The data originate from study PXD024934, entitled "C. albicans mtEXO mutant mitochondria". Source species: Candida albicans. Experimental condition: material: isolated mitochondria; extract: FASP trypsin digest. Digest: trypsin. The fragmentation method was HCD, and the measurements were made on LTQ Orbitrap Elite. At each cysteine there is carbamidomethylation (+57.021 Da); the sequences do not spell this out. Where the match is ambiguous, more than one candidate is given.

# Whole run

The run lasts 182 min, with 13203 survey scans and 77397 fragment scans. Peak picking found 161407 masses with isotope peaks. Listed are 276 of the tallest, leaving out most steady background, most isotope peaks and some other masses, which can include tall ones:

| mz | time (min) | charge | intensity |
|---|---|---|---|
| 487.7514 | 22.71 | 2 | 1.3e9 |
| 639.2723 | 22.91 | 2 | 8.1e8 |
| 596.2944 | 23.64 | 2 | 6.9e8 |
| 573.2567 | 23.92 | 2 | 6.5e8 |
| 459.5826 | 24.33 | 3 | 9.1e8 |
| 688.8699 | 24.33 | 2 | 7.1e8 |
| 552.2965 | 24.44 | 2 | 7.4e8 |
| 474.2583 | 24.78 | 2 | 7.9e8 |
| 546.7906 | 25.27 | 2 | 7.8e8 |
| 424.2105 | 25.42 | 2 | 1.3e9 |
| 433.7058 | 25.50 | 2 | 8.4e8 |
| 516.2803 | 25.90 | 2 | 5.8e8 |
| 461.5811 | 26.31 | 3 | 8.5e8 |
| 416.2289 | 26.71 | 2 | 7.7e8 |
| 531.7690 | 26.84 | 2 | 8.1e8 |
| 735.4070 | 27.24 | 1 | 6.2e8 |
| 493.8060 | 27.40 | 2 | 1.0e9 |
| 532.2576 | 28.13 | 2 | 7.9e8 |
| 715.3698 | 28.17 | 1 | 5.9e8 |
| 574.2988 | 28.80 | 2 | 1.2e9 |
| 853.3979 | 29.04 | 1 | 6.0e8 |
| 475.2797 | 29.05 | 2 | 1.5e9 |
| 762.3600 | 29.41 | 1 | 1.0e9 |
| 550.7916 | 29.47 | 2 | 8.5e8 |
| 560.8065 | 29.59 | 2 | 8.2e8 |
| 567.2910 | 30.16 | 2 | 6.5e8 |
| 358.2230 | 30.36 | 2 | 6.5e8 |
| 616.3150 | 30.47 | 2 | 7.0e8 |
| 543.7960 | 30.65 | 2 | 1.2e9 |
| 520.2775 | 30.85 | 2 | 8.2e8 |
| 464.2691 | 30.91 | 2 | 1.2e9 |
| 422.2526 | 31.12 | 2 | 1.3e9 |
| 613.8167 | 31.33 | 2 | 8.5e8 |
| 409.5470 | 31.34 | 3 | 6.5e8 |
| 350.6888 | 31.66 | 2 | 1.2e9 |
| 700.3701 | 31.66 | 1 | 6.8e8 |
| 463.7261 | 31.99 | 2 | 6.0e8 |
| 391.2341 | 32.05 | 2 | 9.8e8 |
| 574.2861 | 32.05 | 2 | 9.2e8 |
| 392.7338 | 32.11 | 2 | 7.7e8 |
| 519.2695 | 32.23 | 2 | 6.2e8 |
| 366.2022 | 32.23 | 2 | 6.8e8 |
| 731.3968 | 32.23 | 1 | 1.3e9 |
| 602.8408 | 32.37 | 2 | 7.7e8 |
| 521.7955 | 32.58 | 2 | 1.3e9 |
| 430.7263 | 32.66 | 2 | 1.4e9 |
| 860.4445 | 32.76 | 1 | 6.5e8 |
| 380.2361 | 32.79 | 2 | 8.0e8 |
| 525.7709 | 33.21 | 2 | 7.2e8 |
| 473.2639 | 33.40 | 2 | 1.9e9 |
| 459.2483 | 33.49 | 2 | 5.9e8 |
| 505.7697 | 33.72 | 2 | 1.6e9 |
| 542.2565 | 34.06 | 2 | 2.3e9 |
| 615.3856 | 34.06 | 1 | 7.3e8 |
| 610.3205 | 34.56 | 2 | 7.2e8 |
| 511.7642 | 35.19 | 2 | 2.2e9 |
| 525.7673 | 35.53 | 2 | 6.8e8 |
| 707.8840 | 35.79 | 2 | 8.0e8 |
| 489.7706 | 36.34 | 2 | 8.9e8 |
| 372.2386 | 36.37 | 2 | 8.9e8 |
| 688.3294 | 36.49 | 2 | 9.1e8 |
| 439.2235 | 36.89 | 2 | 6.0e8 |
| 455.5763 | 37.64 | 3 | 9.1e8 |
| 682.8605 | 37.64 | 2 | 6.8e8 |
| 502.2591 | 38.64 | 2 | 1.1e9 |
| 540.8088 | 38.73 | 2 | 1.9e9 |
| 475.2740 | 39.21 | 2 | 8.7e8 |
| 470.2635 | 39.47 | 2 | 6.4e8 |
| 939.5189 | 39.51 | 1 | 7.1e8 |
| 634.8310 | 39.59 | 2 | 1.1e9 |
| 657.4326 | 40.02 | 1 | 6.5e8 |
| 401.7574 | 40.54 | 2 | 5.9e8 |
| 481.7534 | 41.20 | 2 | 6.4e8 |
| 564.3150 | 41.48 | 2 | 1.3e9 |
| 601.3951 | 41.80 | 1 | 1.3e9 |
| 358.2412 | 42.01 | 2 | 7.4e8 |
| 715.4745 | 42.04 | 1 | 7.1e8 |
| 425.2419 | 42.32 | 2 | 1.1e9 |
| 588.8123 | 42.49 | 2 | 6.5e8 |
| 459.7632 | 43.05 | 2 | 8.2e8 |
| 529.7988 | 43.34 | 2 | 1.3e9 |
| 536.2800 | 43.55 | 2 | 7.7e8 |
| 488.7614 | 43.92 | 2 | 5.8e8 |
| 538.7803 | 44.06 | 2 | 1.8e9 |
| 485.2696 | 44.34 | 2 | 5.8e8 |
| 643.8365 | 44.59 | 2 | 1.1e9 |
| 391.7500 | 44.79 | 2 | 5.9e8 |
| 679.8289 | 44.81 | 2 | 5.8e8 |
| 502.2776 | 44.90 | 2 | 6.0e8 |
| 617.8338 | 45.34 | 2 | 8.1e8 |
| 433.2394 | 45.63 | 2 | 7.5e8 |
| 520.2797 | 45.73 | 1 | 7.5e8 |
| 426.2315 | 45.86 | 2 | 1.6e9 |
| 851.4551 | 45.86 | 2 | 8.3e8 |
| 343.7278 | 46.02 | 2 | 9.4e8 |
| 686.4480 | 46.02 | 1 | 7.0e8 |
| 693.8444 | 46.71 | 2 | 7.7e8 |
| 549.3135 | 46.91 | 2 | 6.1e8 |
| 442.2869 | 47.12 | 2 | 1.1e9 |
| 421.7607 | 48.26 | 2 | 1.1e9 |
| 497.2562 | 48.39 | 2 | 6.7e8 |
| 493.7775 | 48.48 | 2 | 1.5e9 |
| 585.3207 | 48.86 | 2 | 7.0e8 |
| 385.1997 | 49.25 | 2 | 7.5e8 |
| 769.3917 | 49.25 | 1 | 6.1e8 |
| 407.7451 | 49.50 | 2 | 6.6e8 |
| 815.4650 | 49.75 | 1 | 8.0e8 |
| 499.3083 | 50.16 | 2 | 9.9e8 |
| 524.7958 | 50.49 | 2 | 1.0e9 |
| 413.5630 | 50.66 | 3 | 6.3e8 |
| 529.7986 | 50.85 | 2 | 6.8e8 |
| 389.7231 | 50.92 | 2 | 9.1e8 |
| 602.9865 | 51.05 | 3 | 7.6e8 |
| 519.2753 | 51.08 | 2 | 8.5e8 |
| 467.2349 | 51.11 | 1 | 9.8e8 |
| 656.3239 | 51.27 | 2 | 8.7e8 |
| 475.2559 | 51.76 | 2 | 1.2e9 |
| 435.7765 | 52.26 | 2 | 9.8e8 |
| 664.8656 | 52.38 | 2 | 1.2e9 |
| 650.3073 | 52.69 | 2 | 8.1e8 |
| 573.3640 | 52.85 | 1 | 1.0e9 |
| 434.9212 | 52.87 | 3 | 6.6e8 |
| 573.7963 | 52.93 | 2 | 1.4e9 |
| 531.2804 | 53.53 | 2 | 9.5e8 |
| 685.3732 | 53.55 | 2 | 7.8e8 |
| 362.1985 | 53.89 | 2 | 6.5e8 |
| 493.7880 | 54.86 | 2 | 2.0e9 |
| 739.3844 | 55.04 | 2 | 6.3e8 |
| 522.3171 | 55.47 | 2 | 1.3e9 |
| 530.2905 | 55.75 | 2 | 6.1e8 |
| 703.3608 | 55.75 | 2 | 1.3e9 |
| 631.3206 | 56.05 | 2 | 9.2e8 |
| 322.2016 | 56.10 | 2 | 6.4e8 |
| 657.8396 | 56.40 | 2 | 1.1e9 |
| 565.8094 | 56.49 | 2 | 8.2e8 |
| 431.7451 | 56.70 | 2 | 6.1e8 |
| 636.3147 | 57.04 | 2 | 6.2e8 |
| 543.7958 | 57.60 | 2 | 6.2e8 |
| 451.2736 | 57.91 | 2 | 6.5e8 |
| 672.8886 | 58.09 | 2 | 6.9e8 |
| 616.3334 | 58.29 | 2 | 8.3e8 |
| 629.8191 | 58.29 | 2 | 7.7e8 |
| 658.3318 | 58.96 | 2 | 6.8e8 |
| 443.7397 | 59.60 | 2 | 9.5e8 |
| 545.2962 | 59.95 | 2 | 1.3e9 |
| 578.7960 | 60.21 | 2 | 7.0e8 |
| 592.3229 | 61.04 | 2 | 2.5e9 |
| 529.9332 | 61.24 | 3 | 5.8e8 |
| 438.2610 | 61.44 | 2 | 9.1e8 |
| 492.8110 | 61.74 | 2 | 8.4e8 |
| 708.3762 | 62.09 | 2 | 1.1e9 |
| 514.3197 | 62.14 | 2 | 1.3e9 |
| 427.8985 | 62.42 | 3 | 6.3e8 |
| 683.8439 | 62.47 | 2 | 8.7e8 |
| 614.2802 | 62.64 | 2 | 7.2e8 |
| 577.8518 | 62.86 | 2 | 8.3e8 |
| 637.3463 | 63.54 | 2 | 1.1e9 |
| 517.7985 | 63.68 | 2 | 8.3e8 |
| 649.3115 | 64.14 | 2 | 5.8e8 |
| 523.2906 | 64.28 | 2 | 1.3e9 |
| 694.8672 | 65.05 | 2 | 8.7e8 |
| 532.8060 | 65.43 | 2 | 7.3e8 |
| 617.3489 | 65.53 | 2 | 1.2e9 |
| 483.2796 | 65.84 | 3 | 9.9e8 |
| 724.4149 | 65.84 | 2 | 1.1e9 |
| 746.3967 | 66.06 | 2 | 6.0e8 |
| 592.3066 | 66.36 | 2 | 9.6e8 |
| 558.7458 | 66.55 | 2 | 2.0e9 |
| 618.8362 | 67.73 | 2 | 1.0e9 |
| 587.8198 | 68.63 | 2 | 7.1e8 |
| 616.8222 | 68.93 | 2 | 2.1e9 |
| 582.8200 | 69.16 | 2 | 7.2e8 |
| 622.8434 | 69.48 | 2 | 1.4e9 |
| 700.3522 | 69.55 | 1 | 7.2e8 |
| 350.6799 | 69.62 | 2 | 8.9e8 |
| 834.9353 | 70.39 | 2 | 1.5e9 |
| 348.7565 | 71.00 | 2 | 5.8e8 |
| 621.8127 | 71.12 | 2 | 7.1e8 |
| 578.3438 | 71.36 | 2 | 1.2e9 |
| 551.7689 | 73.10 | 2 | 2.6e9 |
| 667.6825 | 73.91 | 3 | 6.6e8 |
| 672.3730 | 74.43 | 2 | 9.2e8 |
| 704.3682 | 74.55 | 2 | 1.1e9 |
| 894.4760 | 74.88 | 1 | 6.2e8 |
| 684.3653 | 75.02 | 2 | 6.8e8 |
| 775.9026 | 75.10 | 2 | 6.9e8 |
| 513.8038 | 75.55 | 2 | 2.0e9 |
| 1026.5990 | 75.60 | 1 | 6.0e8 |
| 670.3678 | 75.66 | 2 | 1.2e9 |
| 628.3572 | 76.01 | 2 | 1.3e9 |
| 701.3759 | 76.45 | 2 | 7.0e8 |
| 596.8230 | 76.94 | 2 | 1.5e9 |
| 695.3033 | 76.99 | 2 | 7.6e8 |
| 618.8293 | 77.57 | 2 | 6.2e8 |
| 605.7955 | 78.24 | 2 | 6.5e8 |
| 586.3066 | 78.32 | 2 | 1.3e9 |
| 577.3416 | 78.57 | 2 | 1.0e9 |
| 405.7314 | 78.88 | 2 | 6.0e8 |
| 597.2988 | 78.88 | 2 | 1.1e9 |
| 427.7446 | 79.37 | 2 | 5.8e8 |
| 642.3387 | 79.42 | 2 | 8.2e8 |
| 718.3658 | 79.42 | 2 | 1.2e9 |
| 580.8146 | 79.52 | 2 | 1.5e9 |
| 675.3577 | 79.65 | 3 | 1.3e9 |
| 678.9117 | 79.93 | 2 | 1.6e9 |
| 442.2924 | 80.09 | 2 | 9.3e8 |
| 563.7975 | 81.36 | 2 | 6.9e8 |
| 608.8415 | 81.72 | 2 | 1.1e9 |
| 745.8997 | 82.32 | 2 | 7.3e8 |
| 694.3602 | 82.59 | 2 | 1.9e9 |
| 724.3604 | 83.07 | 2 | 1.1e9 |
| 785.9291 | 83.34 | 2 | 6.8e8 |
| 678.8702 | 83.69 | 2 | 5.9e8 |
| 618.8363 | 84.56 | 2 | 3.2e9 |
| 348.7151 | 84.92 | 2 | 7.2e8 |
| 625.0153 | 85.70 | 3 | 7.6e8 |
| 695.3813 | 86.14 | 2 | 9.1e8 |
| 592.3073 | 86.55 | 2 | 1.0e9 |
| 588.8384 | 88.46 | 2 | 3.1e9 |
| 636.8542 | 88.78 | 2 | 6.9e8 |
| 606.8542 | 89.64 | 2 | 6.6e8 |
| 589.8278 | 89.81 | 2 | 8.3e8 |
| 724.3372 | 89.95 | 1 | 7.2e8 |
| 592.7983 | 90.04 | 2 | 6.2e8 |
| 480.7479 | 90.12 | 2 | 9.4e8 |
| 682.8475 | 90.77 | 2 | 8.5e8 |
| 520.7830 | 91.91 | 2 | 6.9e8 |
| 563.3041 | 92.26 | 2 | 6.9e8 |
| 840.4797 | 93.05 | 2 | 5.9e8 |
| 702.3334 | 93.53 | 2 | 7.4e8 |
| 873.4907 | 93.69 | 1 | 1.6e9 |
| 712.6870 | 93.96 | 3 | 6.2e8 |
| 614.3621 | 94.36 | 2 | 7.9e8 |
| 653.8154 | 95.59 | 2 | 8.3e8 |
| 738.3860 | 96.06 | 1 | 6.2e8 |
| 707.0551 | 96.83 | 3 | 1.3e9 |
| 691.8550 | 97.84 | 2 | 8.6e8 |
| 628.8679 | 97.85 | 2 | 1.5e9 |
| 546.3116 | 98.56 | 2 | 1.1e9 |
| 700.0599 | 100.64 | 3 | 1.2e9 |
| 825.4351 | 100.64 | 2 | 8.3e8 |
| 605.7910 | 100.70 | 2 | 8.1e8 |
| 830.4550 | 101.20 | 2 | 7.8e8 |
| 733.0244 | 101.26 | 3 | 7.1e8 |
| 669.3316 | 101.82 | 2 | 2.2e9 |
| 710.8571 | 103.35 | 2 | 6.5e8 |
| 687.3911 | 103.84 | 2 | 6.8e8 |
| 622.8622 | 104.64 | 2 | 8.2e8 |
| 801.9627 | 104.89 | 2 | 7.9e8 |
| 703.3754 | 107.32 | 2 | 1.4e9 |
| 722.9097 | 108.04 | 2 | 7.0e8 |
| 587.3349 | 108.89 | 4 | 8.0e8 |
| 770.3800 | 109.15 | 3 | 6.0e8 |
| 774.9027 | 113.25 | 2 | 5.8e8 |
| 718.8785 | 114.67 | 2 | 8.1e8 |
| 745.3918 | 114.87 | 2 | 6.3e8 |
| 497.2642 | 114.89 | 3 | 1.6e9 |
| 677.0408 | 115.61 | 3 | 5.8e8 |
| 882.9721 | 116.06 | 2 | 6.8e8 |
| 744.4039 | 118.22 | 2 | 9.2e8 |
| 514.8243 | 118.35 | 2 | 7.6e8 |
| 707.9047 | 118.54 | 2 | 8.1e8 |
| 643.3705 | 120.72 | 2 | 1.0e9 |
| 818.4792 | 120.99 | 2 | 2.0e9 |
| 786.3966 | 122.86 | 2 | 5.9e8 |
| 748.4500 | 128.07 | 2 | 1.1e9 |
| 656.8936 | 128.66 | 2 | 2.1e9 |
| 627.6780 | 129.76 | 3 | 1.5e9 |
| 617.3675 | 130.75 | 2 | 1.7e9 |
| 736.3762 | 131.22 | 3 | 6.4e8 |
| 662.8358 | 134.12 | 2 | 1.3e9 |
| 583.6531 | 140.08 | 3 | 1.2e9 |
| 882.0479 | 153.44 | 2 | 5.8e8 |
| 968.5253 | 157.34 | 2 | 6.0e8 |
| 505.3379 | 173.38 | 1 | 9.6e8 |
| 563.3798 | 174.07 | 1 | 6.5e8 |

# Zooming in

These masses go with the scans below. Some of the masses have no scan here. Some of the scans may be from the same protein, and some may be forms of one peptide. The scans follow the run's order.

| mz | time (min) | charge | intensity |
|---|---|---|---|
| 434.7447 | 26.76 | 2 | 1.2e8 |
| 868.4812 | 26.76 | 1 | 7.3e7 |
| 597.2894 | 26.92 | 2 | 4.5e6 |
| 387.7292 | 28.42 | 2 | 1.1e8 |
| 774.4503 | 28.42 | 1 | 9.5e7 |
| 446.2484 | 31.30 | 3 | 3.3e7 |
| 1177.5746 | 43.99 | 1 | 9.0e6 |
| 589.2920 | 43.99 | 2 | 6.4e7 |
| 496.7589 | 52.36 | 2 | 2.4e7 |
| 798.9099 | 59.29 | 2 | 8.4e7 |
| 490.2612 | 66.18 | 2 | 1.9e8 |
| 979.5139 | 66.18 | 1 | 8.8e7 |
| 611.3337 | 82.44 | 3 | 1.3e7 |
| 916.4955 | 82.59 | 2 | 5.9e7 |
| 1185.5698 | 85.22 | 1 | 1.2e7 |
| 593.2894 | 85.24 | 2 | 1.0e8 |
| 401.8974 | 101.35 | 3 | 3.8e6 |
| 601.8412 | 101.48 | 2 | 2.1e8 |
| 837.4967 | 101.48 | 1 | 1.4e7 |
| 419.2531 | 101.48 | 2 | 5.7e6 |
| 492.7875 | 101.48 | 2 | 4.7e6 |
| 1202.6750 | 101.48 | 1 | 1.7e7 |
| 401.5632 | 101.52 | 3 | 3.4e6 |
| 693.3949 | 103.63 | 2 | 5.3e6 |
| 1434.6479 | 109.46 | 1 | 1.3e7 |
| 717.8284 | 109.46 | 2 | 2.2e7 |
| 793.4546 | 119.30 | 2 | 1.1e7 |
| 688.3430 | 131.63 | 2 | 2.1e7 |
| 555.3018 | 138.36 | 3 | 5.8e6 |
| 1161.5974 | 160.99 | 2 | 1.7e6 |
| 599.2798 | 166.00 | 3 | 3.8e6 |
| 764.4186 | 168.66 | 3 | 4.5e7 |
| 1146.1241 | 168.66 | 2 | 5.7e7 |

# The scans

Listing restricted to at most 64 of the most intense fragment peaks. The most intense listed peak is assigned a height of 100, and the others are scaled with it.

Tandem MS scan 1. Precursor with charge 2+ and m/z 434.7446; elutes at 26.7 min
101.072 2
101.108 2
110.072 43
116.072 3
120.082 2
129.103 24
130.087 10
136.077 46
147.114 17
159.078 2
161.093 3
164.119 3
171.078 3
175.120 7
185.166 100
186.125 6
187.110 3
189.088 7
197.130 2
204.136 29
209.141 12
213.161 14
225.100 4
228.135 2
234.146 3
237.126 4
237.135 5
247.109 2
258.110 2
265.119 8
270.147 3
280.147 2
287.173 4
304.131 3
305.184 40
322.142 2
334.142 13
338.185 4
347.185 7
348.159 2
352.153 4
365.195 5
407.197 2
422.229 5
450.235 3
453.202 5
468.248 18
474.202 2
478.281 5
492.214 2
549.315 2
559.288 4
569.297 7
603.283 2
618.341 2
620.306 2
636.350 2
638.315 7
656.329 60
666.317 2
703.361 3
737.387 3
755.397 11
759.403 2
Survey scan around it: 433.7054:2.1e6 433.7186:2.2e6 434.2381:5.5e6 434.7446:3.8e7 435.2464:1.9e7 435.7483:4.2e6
Matched peaks:
147.114	y1 +K
204.136	y2 +G
305.184	y3 +T
468.248	y4 +Y
569.297	y5 +T
656.329	y6 +S
755.397	y7 +V
213.161	b2 +LV
129.103	y1-H2O
130.087	y1-NH3
186.125	y2-H2O
187.110	y2-NH3
287.173	y3-H2O
450.235	y4-H2O
638.315	y6-H2O
737.387	y7-H2O
185.166	a2
159.078	internal TG
161.093	internal ST-CO
171.078	internal ST-H2O
189.088	internal ST
237.126	internal TY-CO
247.109	internal TY-H2O
265.119	internal TY
304.131	internal YTG-H2O
322.142	internal YTG
334.142	internal STY-H2O
352.153	internal STY
453.202	internal STYT
101.108	imm. K
136.077	imm. Y
Proposed sequence: LVSTYTGK
Confidence: secure, 99%
Source protein: Mitochondrial thiamine pyrophosphate carrier 1 (CRC1, Q5A967)

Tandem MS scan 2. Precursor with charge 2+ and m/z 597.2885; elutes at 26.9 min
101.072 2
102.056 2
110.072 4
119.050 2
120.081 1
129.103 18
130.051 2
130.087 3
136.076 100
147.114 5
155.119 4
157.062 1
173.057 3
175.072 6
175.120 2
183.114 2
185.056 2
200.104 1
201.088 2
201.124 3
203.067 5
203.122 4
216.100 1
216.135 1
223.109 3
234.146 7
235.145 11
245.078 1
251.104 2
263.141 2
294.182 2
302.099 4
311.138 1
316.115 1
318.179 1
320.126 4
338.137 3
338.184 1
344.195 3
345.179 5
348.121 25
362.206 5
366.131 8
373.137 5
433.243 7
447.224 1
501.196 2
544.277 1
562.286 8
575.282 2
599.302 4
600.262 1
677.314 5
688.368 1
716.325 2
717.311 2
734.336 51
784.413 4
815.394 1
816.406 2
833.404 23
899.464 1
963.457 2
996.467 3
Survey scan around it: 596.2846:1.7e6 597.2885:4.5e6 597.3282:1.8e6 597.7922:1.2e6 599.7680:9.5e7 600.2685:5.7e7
Matched peaks:
147.114	y1 +K
318.179	y3 +GN
447.224	y4 +E
575.282	y5 +Q
688.368	y6 +I
963.457	y8 +M(ox)Q
129.103	y1-H2O
130.087	y1-NH3
899.464	y8-CH4SO
203.122	a2
101.072	imm. Q
102.056	imm. E
Proposed sequence: VMM(ox)QIQEGNK
Confidence: probable, 90%
Source protein: Mitochondrial thiamine pyrophosphate carrier 1 (CRC1, Q5A967)

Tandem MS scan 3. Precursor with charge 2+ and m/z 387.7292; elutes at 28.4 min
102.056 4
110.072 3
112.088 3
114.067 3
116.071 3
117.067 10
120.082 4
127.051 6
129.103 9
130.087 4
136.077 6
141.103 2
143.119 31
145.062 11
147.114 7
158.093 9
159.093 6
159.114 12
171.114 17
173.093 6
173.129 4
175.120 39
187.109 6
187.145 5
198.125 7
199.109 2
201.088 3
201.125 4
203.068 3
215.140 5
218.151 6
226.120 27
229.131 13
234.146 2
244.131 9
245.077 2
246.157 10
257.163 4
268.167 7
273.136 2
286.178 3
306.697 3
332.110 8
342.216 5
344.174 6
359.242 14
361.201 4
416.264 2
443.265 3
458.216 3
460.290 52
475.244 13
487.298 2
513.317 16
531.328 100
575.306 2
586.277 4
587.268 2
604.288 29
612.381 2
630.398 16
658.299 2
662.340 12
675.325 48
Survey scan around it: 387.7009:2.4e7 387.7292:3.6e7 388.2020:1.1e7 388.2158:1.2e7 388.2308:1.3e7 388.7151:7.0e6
Matched peaks:
175.120	y1 +R
246.157	y2 +A
359.242	y3 +L
460.290	y4 +T
531.328	y5 +A
630.398	y6 +V
145.062	b2 +GS
244.131	b3 +V
158.093	y1-NH3
229.131	y2-NH3
342.216	y3-NH3
443.265	y4-NH3
513.317	y5-H2O
257.163	y5-H2O^2+
612.381	y6-H2O
306.697	y6-H2O^2+
127.051	b2-H2O
226.120	b3-H2O
117.067	a2
143.119	internal VA-CO
159.114	internal SV-CO
171.114	internal VA
173.093	internal AT
187.109	internal SV
187.145	internal TL-CO
215.140	internal TL
268.167	internal ATL-H2O
286.178	internal ATL
112.088	imm. R-NH3
Proposed sequence: GSVATLAR
Confidence: secure, 99%
Source protein: Mitochondrial thiamine pyrophosphate carrier 1 (CRC1, Q5A967)

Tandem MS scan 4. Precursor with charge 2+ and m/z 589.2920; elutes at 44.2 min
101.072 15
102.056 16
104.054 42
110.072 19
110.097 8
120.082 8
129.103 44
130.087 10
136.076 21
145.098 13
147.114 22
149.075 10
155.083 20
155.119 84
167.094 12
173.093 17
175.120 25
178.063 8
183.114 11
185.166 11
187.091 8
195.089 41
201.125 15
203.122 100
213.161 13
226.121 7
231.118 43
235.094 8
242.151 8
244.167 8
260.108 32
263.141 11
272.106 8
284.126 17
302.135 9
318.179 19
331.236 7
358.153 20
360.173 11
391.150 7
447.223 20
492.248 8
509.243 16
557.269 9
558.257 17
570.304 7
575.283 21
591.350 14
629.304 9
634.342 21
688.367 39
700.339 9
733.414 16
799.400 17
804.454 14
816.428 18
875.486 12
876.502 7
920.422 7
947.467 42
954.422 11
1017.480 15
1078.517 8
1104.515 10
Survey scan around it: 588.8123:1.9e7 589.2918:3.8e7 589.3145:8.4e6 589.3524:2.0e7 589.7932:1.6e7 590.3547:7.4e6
Against scan 2, this peptide measures about 15.99 Da lighter. The peaks in common include that scan's y1, y3, y4, y5 and y6. Shifted by that mass: that scan's y8 to 947.467.
Matched peaks:
147.114	y1 +K
318.179	y3 +GN
447.223	y4 +E
575.283	y5 +Q
688.367	y6 +I
816.428	y7 +Q
947.467	y8 +M
1078.517	y9 +M
231.118	b2 +VM
129.103	y1-H2O
130.087	y1-NH3
557.269	y5-H2O
558.257	y5-NH3
799.400	y7-NH3
203.122	a2
391.150	internal MMQ
101.072	imm. Q
102.056	imm. E
104.054	imm. M
Proposed sequence: VMMQIQEGNK
Confidence: secure, 99%
Source protein: Mitochondrial thiamine pyrophosphate carrier 1 (CRC1, Q5A967)

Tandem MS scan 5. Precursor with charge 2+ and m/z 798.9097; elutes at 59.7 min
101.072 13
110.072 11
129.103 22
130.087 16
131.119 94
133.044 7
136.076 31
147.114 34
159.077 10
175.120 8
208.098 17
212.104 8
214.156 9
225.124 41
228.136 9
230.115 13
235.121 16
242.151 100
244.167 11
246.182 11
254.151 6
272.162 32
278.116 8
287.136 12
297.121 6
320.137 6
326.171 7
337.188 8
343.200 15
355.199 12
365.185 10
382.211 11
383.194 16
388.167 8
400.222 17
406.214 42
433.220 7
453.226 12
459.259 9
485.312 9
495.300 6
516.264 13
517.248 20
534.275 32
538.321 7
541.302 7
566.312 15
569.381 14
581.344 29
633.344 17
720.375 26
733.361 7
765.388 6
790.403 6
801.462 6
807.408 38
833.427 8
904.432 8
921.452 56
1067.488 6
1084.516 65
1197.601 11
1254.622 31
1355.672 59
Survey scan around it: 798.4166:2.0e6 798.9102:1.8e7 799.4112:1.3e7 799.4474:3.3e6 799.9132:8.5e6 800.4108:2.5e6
Matched peaks:
147.114	y1 +K
246.182	y2 +V
406.214	y3 +C
534.275	y4 +Q
633.344	y5 +V
720.375	y6 +S
807.408	y7 +S
921.452	y8 +N
1084.516	y9 +Y
1197.601	y10 +L
1254.622	y11 +G
1355.672	y12 +T
242.151	b2 +LQ
343.200	b3 +T
400.222	b4 +G
129.103	y1-H2O
130.087	y1-NH3
516.264	y4-H2O
517.248	y4-NH3
904.432	y8-NH3
1067.488	y9-NH3
733.361	y13-H2O^2+
225.124	b2-NH3
326.171	b3-NH3
382.211	b4-H2O
383.194	b4-NH3
495.300	b5-H2O
214.156	a2
159.077	internal TG
212.104	internal QT-H2O
228.136	internal VQ
230.115	internal QT
254.151	internal TGL-H2O
272.162	internal TGL
278.116	internal YN
287.136	internal QTG
388.167	internal VQC
101.072	imm. Q
133.044	imm. C(cam)
136.076	imm. Y
Proposed sequence: LQTGLYNSSVQCVK
Confidence: secure, 99%
Source protein: Mitochondrial thiamine pyrophosphate carrier 1 (CRC1, Q5A967)

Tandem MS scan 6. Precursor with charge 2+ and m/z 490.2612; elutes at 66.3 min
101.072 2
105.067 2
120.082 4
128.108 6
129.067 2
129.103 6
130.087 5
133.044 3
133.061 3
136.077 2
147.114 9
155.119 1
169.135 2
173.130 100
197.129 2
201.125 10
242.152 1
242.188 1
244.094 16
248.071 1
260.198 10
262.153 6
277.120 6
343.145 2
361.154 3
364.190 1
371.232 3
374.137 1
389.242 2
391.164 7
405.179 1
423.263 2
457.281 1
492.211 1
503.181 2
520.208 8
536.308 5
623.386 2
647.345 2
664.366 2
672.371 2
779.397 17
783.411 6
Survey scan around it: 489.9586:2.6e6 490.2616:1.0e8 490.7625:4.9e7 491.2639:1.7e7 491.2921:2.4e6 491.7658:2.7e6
Matched peaks:
147.114	y1 +K
260.198	y2 +I
389.242	y3 +E
536.308	y4 +F
664.366	y5 +Q
779.397	y6 +D
201.125	b2 +SI
129.103	y1-H2O
130.087	y1-NH3
242.188	y2-H2O
371.232	y3-H2O
647.345	y5-NH3
173.130	a2
244.094	internal DQ
277.120	internal FE
391.164	internal DQF
405.179	internal QFE
520.208	internal DQFE
101.072	imm. Q
120.082	imm. F
Proposed sequence: SIDQFEIK
Confidence: secure, 99%
Source protein: Mitochondrial thiamine pyrophosphate carrier 1 (CRC1, Q5A967)

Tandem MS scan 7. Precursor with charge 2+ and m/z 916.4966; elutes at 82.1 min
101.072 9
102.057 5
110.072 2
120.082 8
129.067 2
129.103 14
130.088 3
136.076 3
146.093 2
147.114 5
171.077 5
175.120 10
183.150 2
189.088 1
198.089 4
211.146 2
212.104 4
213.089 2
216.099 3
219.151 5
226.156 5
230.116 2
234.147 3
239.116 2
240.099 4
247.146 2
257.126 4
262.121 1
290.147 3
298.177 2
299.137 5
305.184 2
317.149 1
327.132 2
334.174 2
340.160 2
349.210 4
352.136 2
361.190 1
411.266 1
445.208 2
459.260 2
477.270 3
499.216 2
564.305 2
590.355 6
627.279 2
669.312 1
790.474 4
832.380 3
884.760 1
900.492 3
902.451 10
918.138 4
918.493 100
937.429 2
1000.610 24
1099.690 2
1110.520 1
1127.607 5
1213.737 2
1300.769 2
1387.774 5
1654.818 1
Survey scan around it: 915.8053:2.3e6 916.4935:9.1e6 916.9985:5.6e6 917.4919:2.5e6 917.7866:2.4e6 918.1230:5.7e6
Matched peaks:
147.114	y1 +K
349.210	y3 +TT
477.270	y4 +Q
590.355	y5 +L
790.474	y7 +SI
1000.610	y9 +PI
1099.690	y10 +V
1213.737	y11 +N
1300.769	y12 +S
1387.774	y13 +S
189.088	b2 +ST
317.149	b3 +Q
445.208	b4 +Q
832.380	b8
129.103	y1-H2O
130.088	y1-NH3
459.260	y4-H2O
171.077	b2-H2O
299.137	b3-H2O
298.177	internal PIS
411.266	internal PISI
101.072	imm. Q
Proposed sequence: STQQSSNVPISILQTTK
Confidence: secure, 99%
Source protein: Mitochondrial thiamine pyrophosphate carrier 1 (CRC1, Q5A967)

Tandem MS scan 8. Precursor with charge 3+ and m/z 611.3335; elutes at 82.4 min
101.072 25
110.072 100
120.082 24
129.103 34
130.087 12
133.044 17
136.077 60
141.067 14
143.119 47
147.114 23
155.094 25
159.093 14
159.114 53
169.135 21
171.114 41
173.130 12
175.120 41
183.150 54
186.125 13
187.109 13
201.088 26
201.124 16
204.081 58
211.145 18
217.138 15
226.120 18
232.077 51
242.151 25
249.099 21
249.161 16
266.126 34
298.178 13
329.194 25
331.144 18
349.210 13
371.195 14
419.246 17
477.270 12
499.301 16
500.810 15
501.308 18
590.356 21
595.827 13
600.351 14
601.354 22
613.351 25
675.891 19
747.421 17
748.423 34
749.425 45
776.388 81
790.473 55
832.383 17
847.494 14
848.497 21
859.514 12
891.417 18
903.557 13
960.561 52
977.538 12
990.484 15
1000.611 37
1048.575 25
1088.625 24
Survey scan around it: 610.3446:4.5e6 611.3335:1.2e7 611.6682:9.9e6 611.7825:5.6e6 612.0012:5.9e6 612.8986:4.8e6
The same neutral mass as scan 7, at another charge and at about the same time. The peaks in common include that scan's b8, y1, y3, y4, y5, y7 and y9.
Matched peaks:
147.114	y1 +K
349.210	y3 +TT
477.270	y4 +Q
590.356	y5 +L
790.473	y7 +SI
903.557	y8 +I
1000.611	y9 +P
500.810	y9^2+
832.383	b8
129.103	y1-H2O
130.087	y1-NH3
749.425	y14-H2O^2+
101.072	imm. Q
501.308	y9^2+ iso1
Proposed sequence: STQQSSNVPISILQTTK
Confidence: probable, 90%
Source protein: Mitochondrial thiamine pyrophosphate carrier 1 (CRC1, Q5A967)

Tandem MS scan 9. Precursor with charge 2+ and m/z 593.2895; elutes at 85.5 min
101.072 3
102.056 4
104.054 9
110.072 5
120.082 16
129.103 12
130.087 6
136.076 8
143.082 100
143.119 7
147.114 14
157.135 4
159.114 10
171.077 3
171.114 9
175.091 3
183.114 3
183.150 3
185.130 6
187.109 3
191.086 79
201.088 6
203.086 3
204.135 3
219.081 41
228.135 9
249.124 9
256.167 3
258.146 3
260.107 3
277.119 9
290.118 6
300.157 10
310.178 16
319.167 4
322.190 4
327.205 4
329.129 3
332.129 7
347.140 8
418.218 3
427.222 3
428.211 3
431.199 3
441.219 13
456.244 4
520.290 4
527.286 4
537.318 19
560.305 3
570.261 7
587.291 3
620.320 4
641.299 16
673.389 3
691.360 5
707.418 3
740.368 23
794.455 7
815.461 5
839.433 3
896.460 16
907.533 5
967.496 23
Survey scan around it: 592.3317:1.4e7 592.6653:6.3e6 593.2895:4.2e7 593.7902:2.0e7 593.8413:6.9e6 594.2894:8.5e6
Matched peaks:
147.114	y1 +K
310.178	y2 +Y
441.219	y3 +M
570.261	y4 +E
641.299	y5 +A
740.368	y6 +V
839.433	y7 +V
896.460	y8 +G
967.496	y9 +A
219.081	b2 +SM
290.118	b3 +A
347.140	b4 +G
129.103	y1-H2O
130.087	y1-NH3
329.129	b4-H2O
191.086	a2
143.119	internal VA-CO
171.114	internal VA
175.091	internal MA-CO
201.088	internal AE
203.086	internal MA
228.135	internal AGV
256.167	internal GVV
260.107	internal MAG
300.157	internal VAE
327.205	internal AGVV
332.129	internal AEM
431.199	internal VAEM
102.056	imm. E
104.054	imm. M
136.076	imm. Y
Proposed sequence: SMAGVVAEMYK
Confidence: secure, 99%
Source protein: Mitochondrial thiamine pyrophosphate carrier 1 (CRC1, Q5A967)

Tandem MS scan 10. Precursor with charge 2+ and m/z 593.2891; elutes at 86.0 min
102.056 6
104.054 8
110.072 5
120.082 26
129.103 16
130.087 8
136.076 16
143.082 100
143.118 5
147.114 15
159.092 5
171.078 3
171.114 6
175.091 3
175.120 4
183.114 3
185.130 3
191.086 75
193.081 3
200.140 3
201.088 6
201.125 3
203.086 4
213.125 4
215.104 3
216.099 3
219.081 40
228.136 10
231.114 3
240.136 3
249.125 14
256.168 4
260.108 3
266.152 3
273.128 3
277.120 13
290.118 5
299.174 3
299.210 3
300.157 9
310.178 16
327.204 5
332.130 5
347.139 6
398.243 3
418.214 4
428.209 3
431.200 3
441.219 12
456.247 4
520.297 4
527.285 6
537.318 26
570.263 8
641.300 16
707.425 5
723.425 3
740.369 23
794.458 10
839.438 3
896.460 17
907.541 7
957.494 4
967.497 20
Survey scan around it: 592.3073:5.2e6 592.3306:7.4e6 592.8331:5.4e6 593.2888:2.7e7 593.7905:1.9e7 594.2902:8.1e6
Same precursor as scan 9. Recurring here: that scan's y2, y3, y4, y5, y6, y7, y8 and y9.
Matched peaks:
147.114	y1 +K
310.178	y2 +Y
441.219	y3 +M
570.263	y4 +E
641.300	y5 +A
740.369	y6 +V
839.438	y7 +V
896.460	y8 +G
967.497	y9 +A
219.081	b2 +SM
290.118	b3 +A
347.139	b4 +G
129.103	y1-H2O
130.087	y1-NH3
191.086	a2
143.118	internal VA-CO
171.114	internal VA
175.091	internal MA-CO
201.088	internal AE
203.086	internal MA
228.136	internal AGV
256.168	internal GVV
260.108	internal MAG
300.157	internal VAE
327.204	internal AGVV
332.130	internal AEM
431.200	internal VAEM
102.056	imm. E
104.054	imm. M
136.076	imm. Y
Proposed sequence: SMAGVVAEMYK
Confidence: secure, 99%
Source protein: Mitochondrial thiamine pyrophosphate carrier 1 (CRC1, Q5A967)

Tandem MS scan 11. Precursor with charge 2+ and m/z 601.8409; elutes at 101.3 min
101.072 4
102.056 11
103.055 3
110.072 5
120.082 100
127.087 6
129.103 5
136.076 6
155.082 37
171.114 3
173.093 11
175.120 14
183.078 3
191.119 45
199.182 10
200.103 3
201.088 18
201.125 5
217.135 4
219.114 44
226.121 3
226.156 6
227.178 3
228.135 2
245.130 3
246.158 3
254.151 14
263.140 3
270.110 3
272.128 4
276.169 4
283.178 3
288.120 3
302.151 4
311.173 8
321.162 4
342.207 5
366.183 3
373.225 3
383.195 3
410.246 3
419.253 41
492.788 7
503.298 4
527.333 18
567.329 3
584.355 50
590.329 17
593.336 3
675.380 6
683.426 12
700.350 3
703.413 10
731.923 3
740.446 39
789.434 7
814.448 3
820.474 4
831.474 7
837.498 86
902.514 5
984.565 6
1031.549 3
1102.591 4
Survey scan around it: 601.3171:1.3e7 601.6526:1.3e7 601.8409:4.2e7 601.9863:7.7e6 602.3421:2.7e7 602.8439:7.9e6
Matched peaks:
175.120	y1 +R
246.158	y2 +A
527.333	y5 +PAL
584.355	y6 +G
683.426	y7 +V
740.446	y8 +G
837.498	y9 +P
419.253	y9^2+
984.565	y10 +F
492.788	y10^2+
219.114	b2 +AF
366.183	b3 +F
567.329	y6-NH3
820.474	y9-NH3
191.119	a2
127.087	internal PG-CO
155.082	internal PG
217.135	internal FP-CO
226.121	internal GPA
245.130	internal FP
254.151	internal PGV
302.151	internal FPG
311.173	internal PGVG
120.082	imm. F
Proposed sequence: AFFPGVGPALAR
Confidence: secure, 99%
Source protein: Mitochondrial thiamine pyrophosphate carrier 1 (CRC1, Q5A967)

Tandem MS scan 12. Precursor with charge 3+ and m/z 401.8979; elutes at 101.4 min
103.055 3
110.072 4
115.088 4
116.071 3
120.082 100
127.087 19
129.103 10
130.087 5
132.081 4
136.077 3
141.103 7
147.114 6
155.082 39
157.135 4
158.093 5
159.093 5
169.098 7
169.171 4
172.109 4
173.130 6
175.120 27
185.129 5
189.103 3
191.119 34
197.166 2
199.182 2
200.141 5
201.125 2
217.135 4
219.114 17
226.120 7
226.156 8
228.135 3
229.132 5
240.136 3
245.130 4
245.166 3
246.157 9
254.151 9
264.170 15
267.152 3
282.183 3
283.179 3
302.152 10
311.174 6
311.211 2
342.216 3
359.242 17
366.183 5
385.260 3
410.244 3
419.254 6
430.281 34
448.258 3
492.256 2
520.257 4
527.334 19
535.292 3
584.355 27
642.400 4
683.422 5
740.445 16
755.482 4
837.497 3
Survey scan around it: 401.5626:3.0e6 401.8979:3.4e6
Matched peaks:
175.120	y1 +R
246.157	y2 +A
359.242	y3 +L
430.281	y4 +A
527.334	y5 +P
264.170	y5^2+
584.355	y6 +G
683.422	y7 +V
342.216	y7^2+
740.445	y8 +G
837.497	y9 +P
419.254	y9^2+
219.114	b2 +AF
366.183	b3 +F
520.257	b5 +PG
158.093	y1-NH3
229.132	y2-NH3
191.119	a2
127.087	internal PG-CO
141.103	internal PA-CO
155.082	internal PG
157.135	internal AL-CO
169.098	internal PA
185.129	internal AL
217.135	internal FP-CO
226.120	internal GPA
245.130	internal FP
254.151	internal PGV
282.183	internal PAL
302.152	internal FPG
311.174	internal PGVG
120.082	imm. F
Proposed sequence: AFFPGVGPALAR at M+1
Confidence: secure, 99%
Source protein: Mitochondrial thiamine pyrophosphate carrier 1 (CRC1, Q5A967)

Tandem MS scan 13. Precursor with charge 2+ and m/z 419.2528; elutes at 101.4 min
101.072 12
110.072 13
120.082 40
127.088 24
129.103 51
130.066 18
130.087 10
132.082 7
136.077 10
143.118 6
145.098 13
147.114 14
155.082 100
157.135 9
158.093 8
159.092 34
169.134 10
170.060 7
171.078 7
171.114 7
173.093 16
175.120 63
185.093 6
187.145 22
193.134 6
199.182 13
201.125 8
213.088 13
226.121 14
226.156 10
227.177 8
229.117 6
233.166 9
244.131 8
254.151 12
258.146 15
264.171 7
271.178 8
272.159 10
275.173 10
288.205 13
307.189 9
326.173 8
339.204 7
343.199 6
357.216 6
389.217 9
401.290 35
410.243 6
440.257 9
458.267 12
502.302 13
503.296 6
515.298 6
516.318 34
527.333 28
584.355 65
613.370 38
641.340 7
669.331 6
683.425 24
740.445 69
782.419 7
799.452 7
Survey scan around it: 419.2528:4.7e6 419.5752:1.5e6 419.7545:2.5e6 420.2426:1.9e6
Against scan 11, the neutral mass is about 365.18 Da lighter. The two peak together, so the shorter may have broken off the longer in the ion source. The peaks in common include scan 11's y1, y5, y6, y7 and y8.
Matched peaks:
175.120	y1 +R
527.333	y5
264.171	y5^2+
584.355	y6 +G
683.425	y7 +V
740.445	y8 +G
155.082	b2 +PG
254.151	b3 +V
158.093	y1-NH3
127.088	a2
226.156	a3
410.243	precursor-H2O^2+
226.121	internal GPA
339.204	internal GPAL
Proposed sequence: PGVGPALAR
Confidence: secure, 98%
Source protein: Mitochondrial thiamine pyrophosphate carrier 1 (CRC1, Q5A967)

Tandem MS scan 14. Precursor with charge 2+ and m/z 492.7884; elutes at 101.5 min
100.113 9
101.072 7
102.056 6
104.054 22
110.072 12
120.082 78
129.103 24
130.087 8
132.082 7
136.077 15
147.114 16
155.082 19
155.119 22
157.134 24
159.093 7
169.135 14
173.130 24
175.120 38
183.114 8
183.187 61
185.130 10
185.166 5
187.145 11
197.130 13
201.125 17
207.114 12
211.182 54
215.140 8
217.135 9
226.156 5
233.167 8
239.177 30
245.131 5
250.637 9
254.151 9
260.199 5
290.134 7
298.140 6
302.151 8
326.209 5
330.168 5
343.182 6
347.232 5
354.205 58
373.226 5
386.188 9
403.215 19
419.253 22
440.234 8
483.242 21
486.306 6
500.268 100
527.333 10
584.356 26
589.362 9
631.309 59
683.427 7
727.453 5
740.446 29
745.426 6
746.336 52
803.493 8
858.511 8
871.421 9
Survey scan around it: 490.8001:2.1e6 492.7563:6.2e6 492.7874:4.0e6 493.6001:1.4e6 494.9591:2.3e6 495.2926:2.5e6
Compared with scan 13, this peptide measures about 147.07 Da heavier. The two peak together, so the shorter may have broken off the longer in the ion source. Recurring here: scan 13's y1, y5, y6, y7 and y8. Moved by the same mass: that scan's b2 to 302.151 (b3 here).
Matched peaks:
175.120	y1 +R
527.333	y5
584.356	y6 +G
683.427	y7 +V
740.446	y8 +G
419.253	y9^2+ +P
245.131	b2 +FP
302.151	b3 +G
440.234	b5-H2O
217.135	a2
254.151	internal PGV
120.082	imm. F
Proposed sequence: FPGVGPALAR
Confidence: secure, 99%
Source protein: Mitochondrial thiamine pyrophosphate carrier 1 (CRC1, Q5A967)

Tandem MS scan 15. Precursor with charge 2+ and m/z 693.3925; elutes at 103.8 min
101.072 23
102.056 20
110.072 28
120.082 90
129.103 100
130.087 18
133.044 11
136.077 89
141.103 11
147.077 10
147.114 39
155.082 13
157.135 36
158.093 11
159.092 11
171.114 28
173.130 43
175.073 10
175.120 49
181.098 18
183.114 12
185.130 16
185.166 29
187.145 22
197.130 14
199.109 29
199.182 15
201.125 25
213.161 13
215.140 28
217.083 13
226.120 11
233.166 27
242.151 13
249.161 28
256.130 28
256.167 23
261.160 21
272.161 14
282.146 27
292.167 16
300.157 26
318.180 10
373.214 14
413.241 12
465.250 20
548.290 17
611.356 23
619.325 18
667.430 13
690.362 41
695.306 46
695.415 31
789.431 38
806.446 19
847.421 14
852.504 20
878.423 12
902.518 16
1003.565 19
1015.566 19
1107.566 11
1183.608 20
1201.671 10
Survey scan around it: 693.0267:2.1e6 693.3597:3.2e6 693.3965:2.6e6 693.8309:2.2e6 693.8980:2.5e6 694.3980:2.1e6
Matched peaks:
175.120	y1 +R
548.290	y4 +PFE
619.325	y5 +A
690.362	y6 +A
789.431	y7 +V
902.518	y8 +L
1003.565	y9 +T
1201.671	y11 +PT
185.130	b2 +AI
158.093	y1-NH3
157.135	a2
242.151	internal VAA
282.146	internal PTT-H2O
300.157	internal PTT
413.241	internal IPTT
102.056	imm. E
120.082	imm. F
Proposed sequence: AIPTTLVAAPFER
Confidence: secure, 99%
Source protein: Mitochondrial thiamine pyrophosphate carrier 1 (CRC1, Q5A967)

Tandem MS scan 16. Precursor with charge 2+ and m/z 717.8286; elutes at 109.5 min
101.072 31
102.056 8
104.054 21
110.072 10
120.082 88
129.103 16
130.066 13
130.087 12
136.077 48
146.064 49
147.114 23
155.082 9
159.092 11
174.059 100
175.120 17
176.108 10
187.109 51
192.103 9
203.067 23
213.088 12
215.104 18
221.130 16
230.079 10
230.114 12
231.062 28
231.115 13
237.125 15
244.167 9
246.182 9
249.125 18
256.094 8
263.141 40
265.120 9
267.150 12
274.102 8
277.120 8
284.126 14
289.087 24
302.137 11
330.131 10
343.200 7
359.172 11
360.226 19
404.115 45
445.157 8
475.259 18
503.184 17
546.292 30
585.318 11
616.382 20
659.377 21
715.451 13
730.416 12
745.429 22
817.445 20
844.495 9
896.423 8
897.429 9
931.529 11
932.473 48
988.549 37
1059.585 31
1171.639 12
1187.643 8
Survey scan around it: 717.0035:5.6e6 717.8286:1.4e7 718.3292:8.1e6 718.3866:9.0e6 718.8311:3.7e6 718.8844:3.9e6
Matched peaks:
147.114	y1 +K
246.182	y2 +V
360.226	y3 +N
546.292	y5 +AD
659.377	y6 +L
730.416	y7 +A
817.445	y8 +S
932.473	y9 +D
174.059	b1 +(ac)-M
289.087	b2 +D
404.115	b3 +D
503.184	b4 +V
129.103	y1-H2O
130.087	y1-NH3
343.200	y3-NH3
146.064	a1
284.126	internal VDS-H2O
302.137	internal VDS
330.131	internal DDV
445.157	internal DDVD
104.054	imm. M
Proposed sequence: (ac)-MDDVDSALADNVK
Confidence: secure, 99%
Source protein: Mitochondrial thiamine pyrophosphate carrier 1 (CRC1, Q5A967)

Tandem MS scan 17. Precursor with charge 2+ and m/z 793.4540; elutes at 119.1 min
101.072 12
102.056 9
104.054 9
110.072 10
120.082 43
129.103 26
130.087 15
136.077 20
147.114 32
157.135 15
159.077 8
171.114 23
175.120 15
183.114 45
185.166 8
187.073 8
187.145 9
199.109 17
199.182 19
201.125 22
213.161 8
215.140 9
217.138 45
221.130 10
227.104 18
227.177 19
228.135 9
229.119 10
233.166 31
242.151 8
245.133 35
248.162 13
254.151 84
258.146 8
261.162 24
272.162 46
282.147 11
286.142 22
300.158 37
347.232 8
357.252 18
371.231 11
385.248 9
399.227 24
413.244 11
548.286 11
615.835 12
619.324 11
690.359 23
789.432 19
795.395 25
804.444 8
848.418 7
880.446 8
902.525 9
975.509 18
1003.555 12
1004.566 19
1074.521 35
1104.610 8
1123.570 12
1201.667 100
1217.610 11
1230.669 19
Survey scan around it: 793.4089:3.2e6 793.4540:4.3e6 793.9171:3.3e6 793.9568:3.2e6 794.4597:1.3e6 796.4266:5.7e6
Against scan 15, the neutral mass is about 200.12 Da heavier. Recurring here: that scan's y1, y4, y5, y6, y7, y9 and y11. Moved by the same mass: that scan's b2 to 385.248 (b4 here).
Matched peaks:
175.120	y1 +R
548.286	y4 +PFE
619.324	y5 +A
690.359	y6 +A
789.432	y7 +V
1003.555	y9 +TL
1104.610	y10 +T
1201.667	y11 +P
201.125	b2 +IS
272.162	b3 +A
385.248	b4 +I
183.114	b2-H2O
254.151	b3-H2O
357.252	a4
242.151	internal VAA
282.147	internal PTT-H2O
300.158	internal PTT
413.244	internal IPTT
102.056	imm. E
120.082	imm. F
Proposed sequence: ISAIPTTLVAAPFER
Confidence: secure, 99%
Source protein: Mitochondrial thiamine pyrophosphate carrier 1 (CRC1, Q5A967)

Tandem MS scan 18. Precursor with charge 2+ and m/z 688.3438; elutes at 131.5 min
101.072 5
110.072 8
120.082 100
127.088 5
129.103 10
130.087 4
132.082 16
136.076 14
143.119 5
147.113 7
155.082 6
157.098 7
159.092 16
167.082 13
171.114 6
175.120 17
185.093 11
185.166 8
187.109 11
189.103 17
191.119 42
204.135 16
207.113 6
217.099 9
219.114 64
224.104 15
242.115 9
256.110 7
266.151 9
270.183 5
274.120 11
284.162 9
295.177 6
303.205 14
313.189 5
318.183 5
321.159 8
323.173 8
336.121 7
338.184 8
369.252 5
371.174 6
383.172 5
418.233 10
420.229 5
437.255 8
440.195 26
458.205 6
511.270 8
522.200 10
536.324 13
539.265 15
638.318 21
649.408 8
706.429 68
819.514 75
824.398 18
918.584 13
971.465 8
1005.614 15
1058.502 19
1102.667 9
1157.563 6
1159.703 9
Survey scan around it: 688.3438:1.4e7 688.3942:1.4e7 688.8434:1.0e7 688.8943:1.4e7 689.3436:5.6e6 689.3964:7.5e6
Matched peaks:
147.113	y1 +K
204.135	y2 +G
303.205	y3 +V
418.233	y4 +D
638.318	y6 +GY
824.398	y7 +W
971.465	y8 +F
1058.502	y9 +S
1157.563	y10 +V
219.114	b2 +FA
318.183	b3 +V
129.103	y1-H2O
130.087	y1-NH3
187.109	y2-NH3
191.119	a2
143.119	internal AV-CO
157.098	internal VG
171.114	internal AV
336.121	internal GYD
522.200	internal WGYD
120.082	imm. F
136.076	imm. Y
159.092	imm. W
Proposed sequence: FAVSFWGYDVGK
Confidence: secure, 99%
Source protein: Mitochondrial thiamine pyrophosphate carrier 1 (CRC1, Q5A967)

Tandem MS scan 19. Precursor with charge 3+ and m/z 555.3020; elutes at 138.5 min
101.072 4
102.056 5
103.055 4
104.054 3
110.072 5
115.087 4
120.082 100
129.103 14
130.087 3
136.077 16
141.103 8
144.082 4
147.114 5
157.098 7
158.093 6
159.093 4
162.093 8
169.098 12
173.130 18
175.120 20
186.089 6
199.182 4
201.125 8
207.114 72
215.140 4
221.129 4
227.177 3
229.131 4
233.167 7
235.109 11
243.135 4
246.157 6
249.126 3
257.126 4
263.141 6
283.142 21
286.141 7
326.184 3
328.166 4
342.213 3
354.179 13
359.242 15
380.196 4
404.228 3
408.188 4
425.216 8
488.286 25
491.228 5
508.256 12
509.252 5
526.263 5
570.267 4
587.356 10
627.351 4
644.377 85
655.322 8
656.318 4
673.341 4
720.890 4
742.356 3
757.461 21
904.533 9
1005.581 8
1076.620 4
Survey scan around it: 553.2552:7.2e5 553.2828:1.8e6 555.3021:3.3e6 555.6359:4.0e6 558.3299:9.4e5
Matched peaks:
175.120	y1 +R
246.157	y2 +A
359.242	y3 +L
488.286	y4 +E
587.356	y5 +V
644.377	y6 +G
757.461	y7 +L
904.533	y8 +F
1005.581	y9 +T
1076.620	y10 +A
235.109	b2 +SF
158.093	y1-NH3
229.131	y2-NH3
342.213	y3-NH3
627.351	y6-NH3
570.267	b6-H2O
742.356	b8-H2O
207.114	a2
129.103	internal GV-CO
141.103	internal PA-CO
157.098	internal GV
169.098	internal PA
186.089	internal AN
215.140	internal EL-CO
221.129	internal TF-CO
243.135	internal EL
249.126	internal TF
257.126	internal ANA
283.142	internal PAN
286.141	internal GVE
328.166	internal ANAA
354.179	internal PANA
425.216	internal PANAA
526.263	internal PANAAT
102.056	imm. E
120.082	imm. F
Proposed sequence: SFPANAATFLGVELAR
Confidence: secure, 99%
Source protein: Mitochondrial thiamine pyrophosphate carrier 1 (CRC1, Q5A967)

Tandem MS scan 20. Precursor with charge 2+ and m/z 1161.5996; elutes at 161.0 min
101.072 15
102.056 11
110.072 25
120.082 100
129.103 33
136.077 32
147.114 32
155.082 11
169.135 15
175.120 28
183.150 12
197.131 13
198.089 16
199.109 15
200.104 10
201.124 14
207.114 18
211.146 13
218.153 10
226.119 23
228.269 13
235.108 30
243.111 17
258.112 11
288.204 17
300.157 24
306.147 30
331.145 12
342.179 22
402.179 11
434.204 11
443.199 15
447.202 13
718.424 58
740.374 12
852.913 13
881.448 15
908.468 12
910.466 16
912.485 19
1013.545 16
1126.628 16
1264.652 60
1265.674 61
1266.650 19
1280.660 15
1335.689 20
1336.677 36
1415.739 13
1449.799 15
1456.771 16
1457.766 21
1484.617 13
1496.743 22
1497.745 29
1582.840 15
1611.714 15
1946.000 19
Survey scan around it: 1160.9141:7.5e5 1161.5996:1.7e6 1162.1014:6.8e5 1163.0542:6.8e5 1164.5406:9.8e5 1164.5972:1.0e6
Matched peaks:
147.114	y1 +K
718.424	y6
912.485	y8 +GH
1013.545	y9 +T
1126.628	y10 +L
1456.771	y13 +CAV
235.108	b2 +SF
306.147	b3 +A
434.204	b5 +AG
129.103	y1-H2O
207.114	a2
200.104	internal AAG
331.145	internal GIC
402.179	internal GICA
110.072	imm. H
120.082	imm. F
1457.766	y13 iso1
Proposed sequence: SFAAGGFGGICAVLTGHPFDLVK at M+1
Confidence: probable, 90%
Source protein: Mitochondrial thiamine pyrophosphate carrier 1 (CRC1, Q5A967)

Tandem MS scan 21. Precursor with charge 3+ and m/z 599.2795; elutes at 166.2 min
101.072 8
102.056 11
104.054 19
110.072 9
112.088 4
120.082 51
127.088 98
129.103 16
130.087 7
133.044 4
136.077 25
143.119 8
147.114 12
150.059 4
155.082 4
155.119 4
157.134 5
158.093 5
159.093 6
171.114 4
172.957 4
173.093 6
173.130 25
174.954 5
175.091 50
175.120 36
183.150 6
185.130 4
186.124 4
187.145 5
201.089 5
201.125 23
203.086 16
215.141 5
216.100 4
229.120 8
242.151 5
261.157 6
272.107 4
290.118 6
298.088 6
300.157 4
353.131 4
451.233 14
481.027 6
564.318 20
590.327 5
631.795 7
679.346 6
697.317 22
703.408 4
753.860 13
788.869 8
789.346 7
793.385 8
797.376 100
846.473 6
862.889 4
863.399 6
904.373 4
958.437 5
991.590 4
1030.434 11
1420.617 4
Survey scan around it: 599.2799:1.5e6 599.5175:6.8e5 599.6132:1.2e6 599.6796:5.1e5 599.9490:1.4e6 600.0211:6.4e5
Matched peaks: no assignments
Proposed sequence: no peptide assigned

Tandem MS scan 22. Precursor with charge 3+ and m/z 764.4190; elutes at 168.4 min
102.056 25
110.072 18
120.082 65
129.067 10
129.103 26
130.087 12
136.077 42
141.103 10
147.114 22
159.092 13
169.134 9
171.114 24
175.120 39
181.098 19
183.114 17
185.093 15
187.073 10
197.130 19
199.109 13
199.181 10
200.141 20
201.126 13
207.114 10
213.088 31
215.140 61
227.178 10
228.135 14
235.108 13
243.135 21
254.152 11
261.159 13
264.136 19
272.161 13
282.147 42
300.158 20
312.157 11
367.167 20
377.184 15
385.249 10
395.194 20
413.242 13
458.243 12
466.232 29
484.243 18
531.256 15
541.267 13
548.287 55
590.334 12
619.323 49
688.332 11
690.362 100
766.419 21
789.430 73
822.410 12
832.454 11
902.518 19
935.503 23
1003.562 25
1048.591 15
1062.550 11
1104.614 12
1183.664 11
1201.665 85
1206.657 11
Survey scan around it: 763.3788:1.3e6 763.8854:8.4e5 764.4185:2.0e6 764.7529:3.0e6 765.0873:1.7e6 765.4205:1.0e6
Relative to scan 17, this peptide measures about 705.34 Da heavier. Shared peaks include scan 17's y1, y4, y5, y6, y7, y9, y10 and y11.
Matched peaks:
175.120	y1 +R
548.287	y4 +PFE
619.323	y5 +A
690.362	y6 +A
789.430	y7 +V
902.518	y8 +L
1003.562	y9 +T
1104.614	y10 +T
1201.665	y11 +P
243.135	b2 +EI
531.256	y4-NH3
1183.664	y11-H2O
312.157	b3-H2O
484.243	b5-H2O
541.267	b6-H2O
688.332	b7-H2O
102.056	a1
215.140	a2
129.067	internal AG
171.114	internal VA
181.098	internal PT-H2O
183.114	internal IS-H2O
199.109	internal PT
201.126	internal IS
254.152	internal ISA-H2O
261.159	internal FI
272.161	internal ISA
282.147	internal PTT-H2O
300.158	internal PTT
377.184	internal TAGF
385.249	internal ISAI
413.242	internal IPTT
120.082	imm. F
Proposed sequence: EISTAGFISAIPTTLVAAPFER
Confidence: probable, 90%
Source protein: Mitochondrial thiamine pyrophosphate carrier 1 (CRC1, Q5A967)

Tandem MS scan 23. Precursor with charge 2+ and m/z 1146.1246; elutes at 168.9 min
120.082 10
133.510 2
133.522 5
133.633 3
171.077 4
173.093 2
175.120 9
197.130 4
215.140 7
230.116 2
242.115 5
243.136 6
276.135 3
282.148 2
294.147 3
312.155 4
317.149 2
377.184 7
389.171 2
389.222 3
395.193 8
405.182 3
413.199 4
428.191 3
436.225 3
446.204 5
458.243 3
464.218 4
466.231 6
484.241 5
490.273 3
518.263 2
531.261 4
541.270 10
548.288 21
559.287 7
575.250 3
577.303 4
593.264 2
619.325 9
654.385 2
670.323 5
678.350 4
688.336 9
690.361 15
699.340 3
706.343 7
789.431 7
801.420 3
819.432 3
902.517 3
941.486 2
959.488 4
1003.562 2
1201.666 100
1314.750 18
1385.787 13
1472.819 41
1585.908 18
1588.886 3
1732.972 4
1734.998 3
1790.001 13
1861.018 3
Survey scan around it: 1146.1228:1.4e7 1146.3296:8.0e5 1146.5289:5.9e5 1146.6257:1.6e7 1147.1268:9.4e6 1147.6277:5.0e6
Same neutral mass as scan 22, at another charge and at about the same time. Recurring here: that scan's y1, y4, y5, y6, y7, y8, y9 and y11.
Matched peaks:
175.120	y1 +R
548.288	y4 +PFE
619.325	y5 +A
690.361	y6 +A
789.431	y7 +V
902.517	y8 +L
1003.562	y9 +T
1201.666	y11 +PT
1314.750	y12 +I
1385.787	y13 +A
1472.819	y14 +S
1585.908	y15 +I
1732.972	y16 +F
1790.001	y17 +G
1861.018	y18 +A
243.136	b2 +EI
706.343	b7
819.432	b8 +I
531.261	y4-NH3
312.155	b3-H2O
484.241	b5-H2O
541.270	b6-H2O
688.336	b7-H2O
801.420	b8-H2O
959.488	b10-H2O
215.140	a2
678.350	a7
173.093	internal TA
230.116	internal TAG
276.135	internal AGF
317.149	internal STAG
377.184	internal TAGF
389.222	internal AGFI
120.082	imm. F
Proposed sequence: EISTAGFISAIPTTLVAAPFER
Confidence: secure, 99%
Source protein: Mitochondrial thiamine pyrophosphate carrier 1 (CRC1, Q5A967)

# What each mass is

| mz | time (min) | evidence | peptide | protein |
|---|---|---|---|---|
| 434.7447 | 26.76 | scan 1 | LVSTYTGK | CRC1 |
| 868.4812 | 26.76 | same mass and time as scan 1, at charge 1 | LVSTYTGK | CRC1 |
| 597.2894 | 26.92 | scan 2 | VMM(ox)QIQEGNK | CRC1 |
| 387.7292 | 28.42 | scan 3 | GSVATLAR | CRC1 |
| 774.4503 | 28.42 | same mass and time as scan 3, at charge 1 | GSVATLAR | CRC1 |
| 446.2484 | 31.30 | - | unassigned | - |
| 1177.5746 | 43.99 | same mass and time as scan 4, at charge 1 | VMMQIQEGNK | CRC1 |
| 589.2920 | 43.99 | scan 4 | VMMQIQEGNK | CRC1 |
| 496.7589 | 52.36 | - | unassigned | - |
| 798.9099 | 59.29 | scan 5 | LQTGLYNSSVQCVK | CRC1 |
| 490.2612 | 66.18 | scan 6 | SIDQFEIK | CRC1 |
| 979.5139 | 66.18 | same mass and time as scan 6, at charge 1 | SIDQFEIK | CRC1 |
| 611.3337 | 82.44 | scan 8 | STQQSSNVPISILQTTK | CRC1 |
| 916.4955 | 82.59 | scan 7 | STQQSSNVPISILQTTK | CRC1 |
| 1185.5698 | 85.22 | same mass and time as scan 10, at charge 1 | SMAGVVAEMYK | CRC1 |
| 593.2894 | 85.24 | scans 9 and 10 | SMAGVVAEMYK | CRC1 |
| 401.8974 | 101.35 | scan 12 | AFFPGVGPALAR at M+1 | CRC1 |
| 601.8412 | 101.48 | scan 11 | AFFPGVGPALAR | CRC1 |
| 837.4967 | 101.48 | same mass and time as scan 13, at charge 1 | PGVGPALAR | CRC1 |
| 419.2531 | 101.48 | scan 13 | PGVGPALAR | CRC1 |
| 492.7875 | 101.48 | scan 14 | FPGVGPALAR | CRC1 |
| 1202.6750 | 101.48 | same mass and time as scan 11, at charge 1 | AFFPGVGPALAR | CRC1 |
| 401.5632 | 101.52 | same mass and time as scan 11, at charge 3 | AFFPGVGPALAR | CRC1 |
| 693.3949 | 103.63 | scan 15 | AIPTTLVAAPFER | CRC1 |
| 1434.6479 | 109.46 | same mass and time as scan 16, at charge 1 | (ac)-MDDVDSALADNVK | CRC1 |
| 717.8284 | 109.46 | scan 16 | (ac)-MDDVDSALADNVK | CRC1 |
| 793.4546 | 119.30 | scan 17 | ISAIPTTLVAAPFER | CRC1 |
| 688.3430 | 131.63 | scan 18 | FAVSFWGYDVGK | CRC1 |
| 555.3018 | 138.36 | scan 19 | SFPANAATFLGVELAR | CRC1 |
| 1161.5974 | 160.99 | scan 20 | SFAAGGFGGICAVLTGHPFDLVK at M+1 | CRC1 |
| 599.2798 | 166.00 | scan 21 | unassigned | - |
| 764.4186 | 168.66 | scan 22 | EISTAGFISAIPTTLVAAPFER | CRC1 |
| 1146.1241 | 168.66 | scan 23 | EISTAGFISAIPTTLVAAPFER | CRC1 |

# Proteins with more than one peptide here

- Scans 1, 2, 3, 4, 5, 6, 7, 8, 9, 10, 11, 12, 13, 14, 15, 16, 17, 18, 19, 20, 22 and 23: 17 peptides of Mitochondrial thiamine pyrophosphate carrier 1 (CRC1, Q5A967). These scans cover residues 1-36, 39-52, 78-89, 91-128, 131-140, 143-153, 163-170, 224-240 and 250-277 of its 284 residues.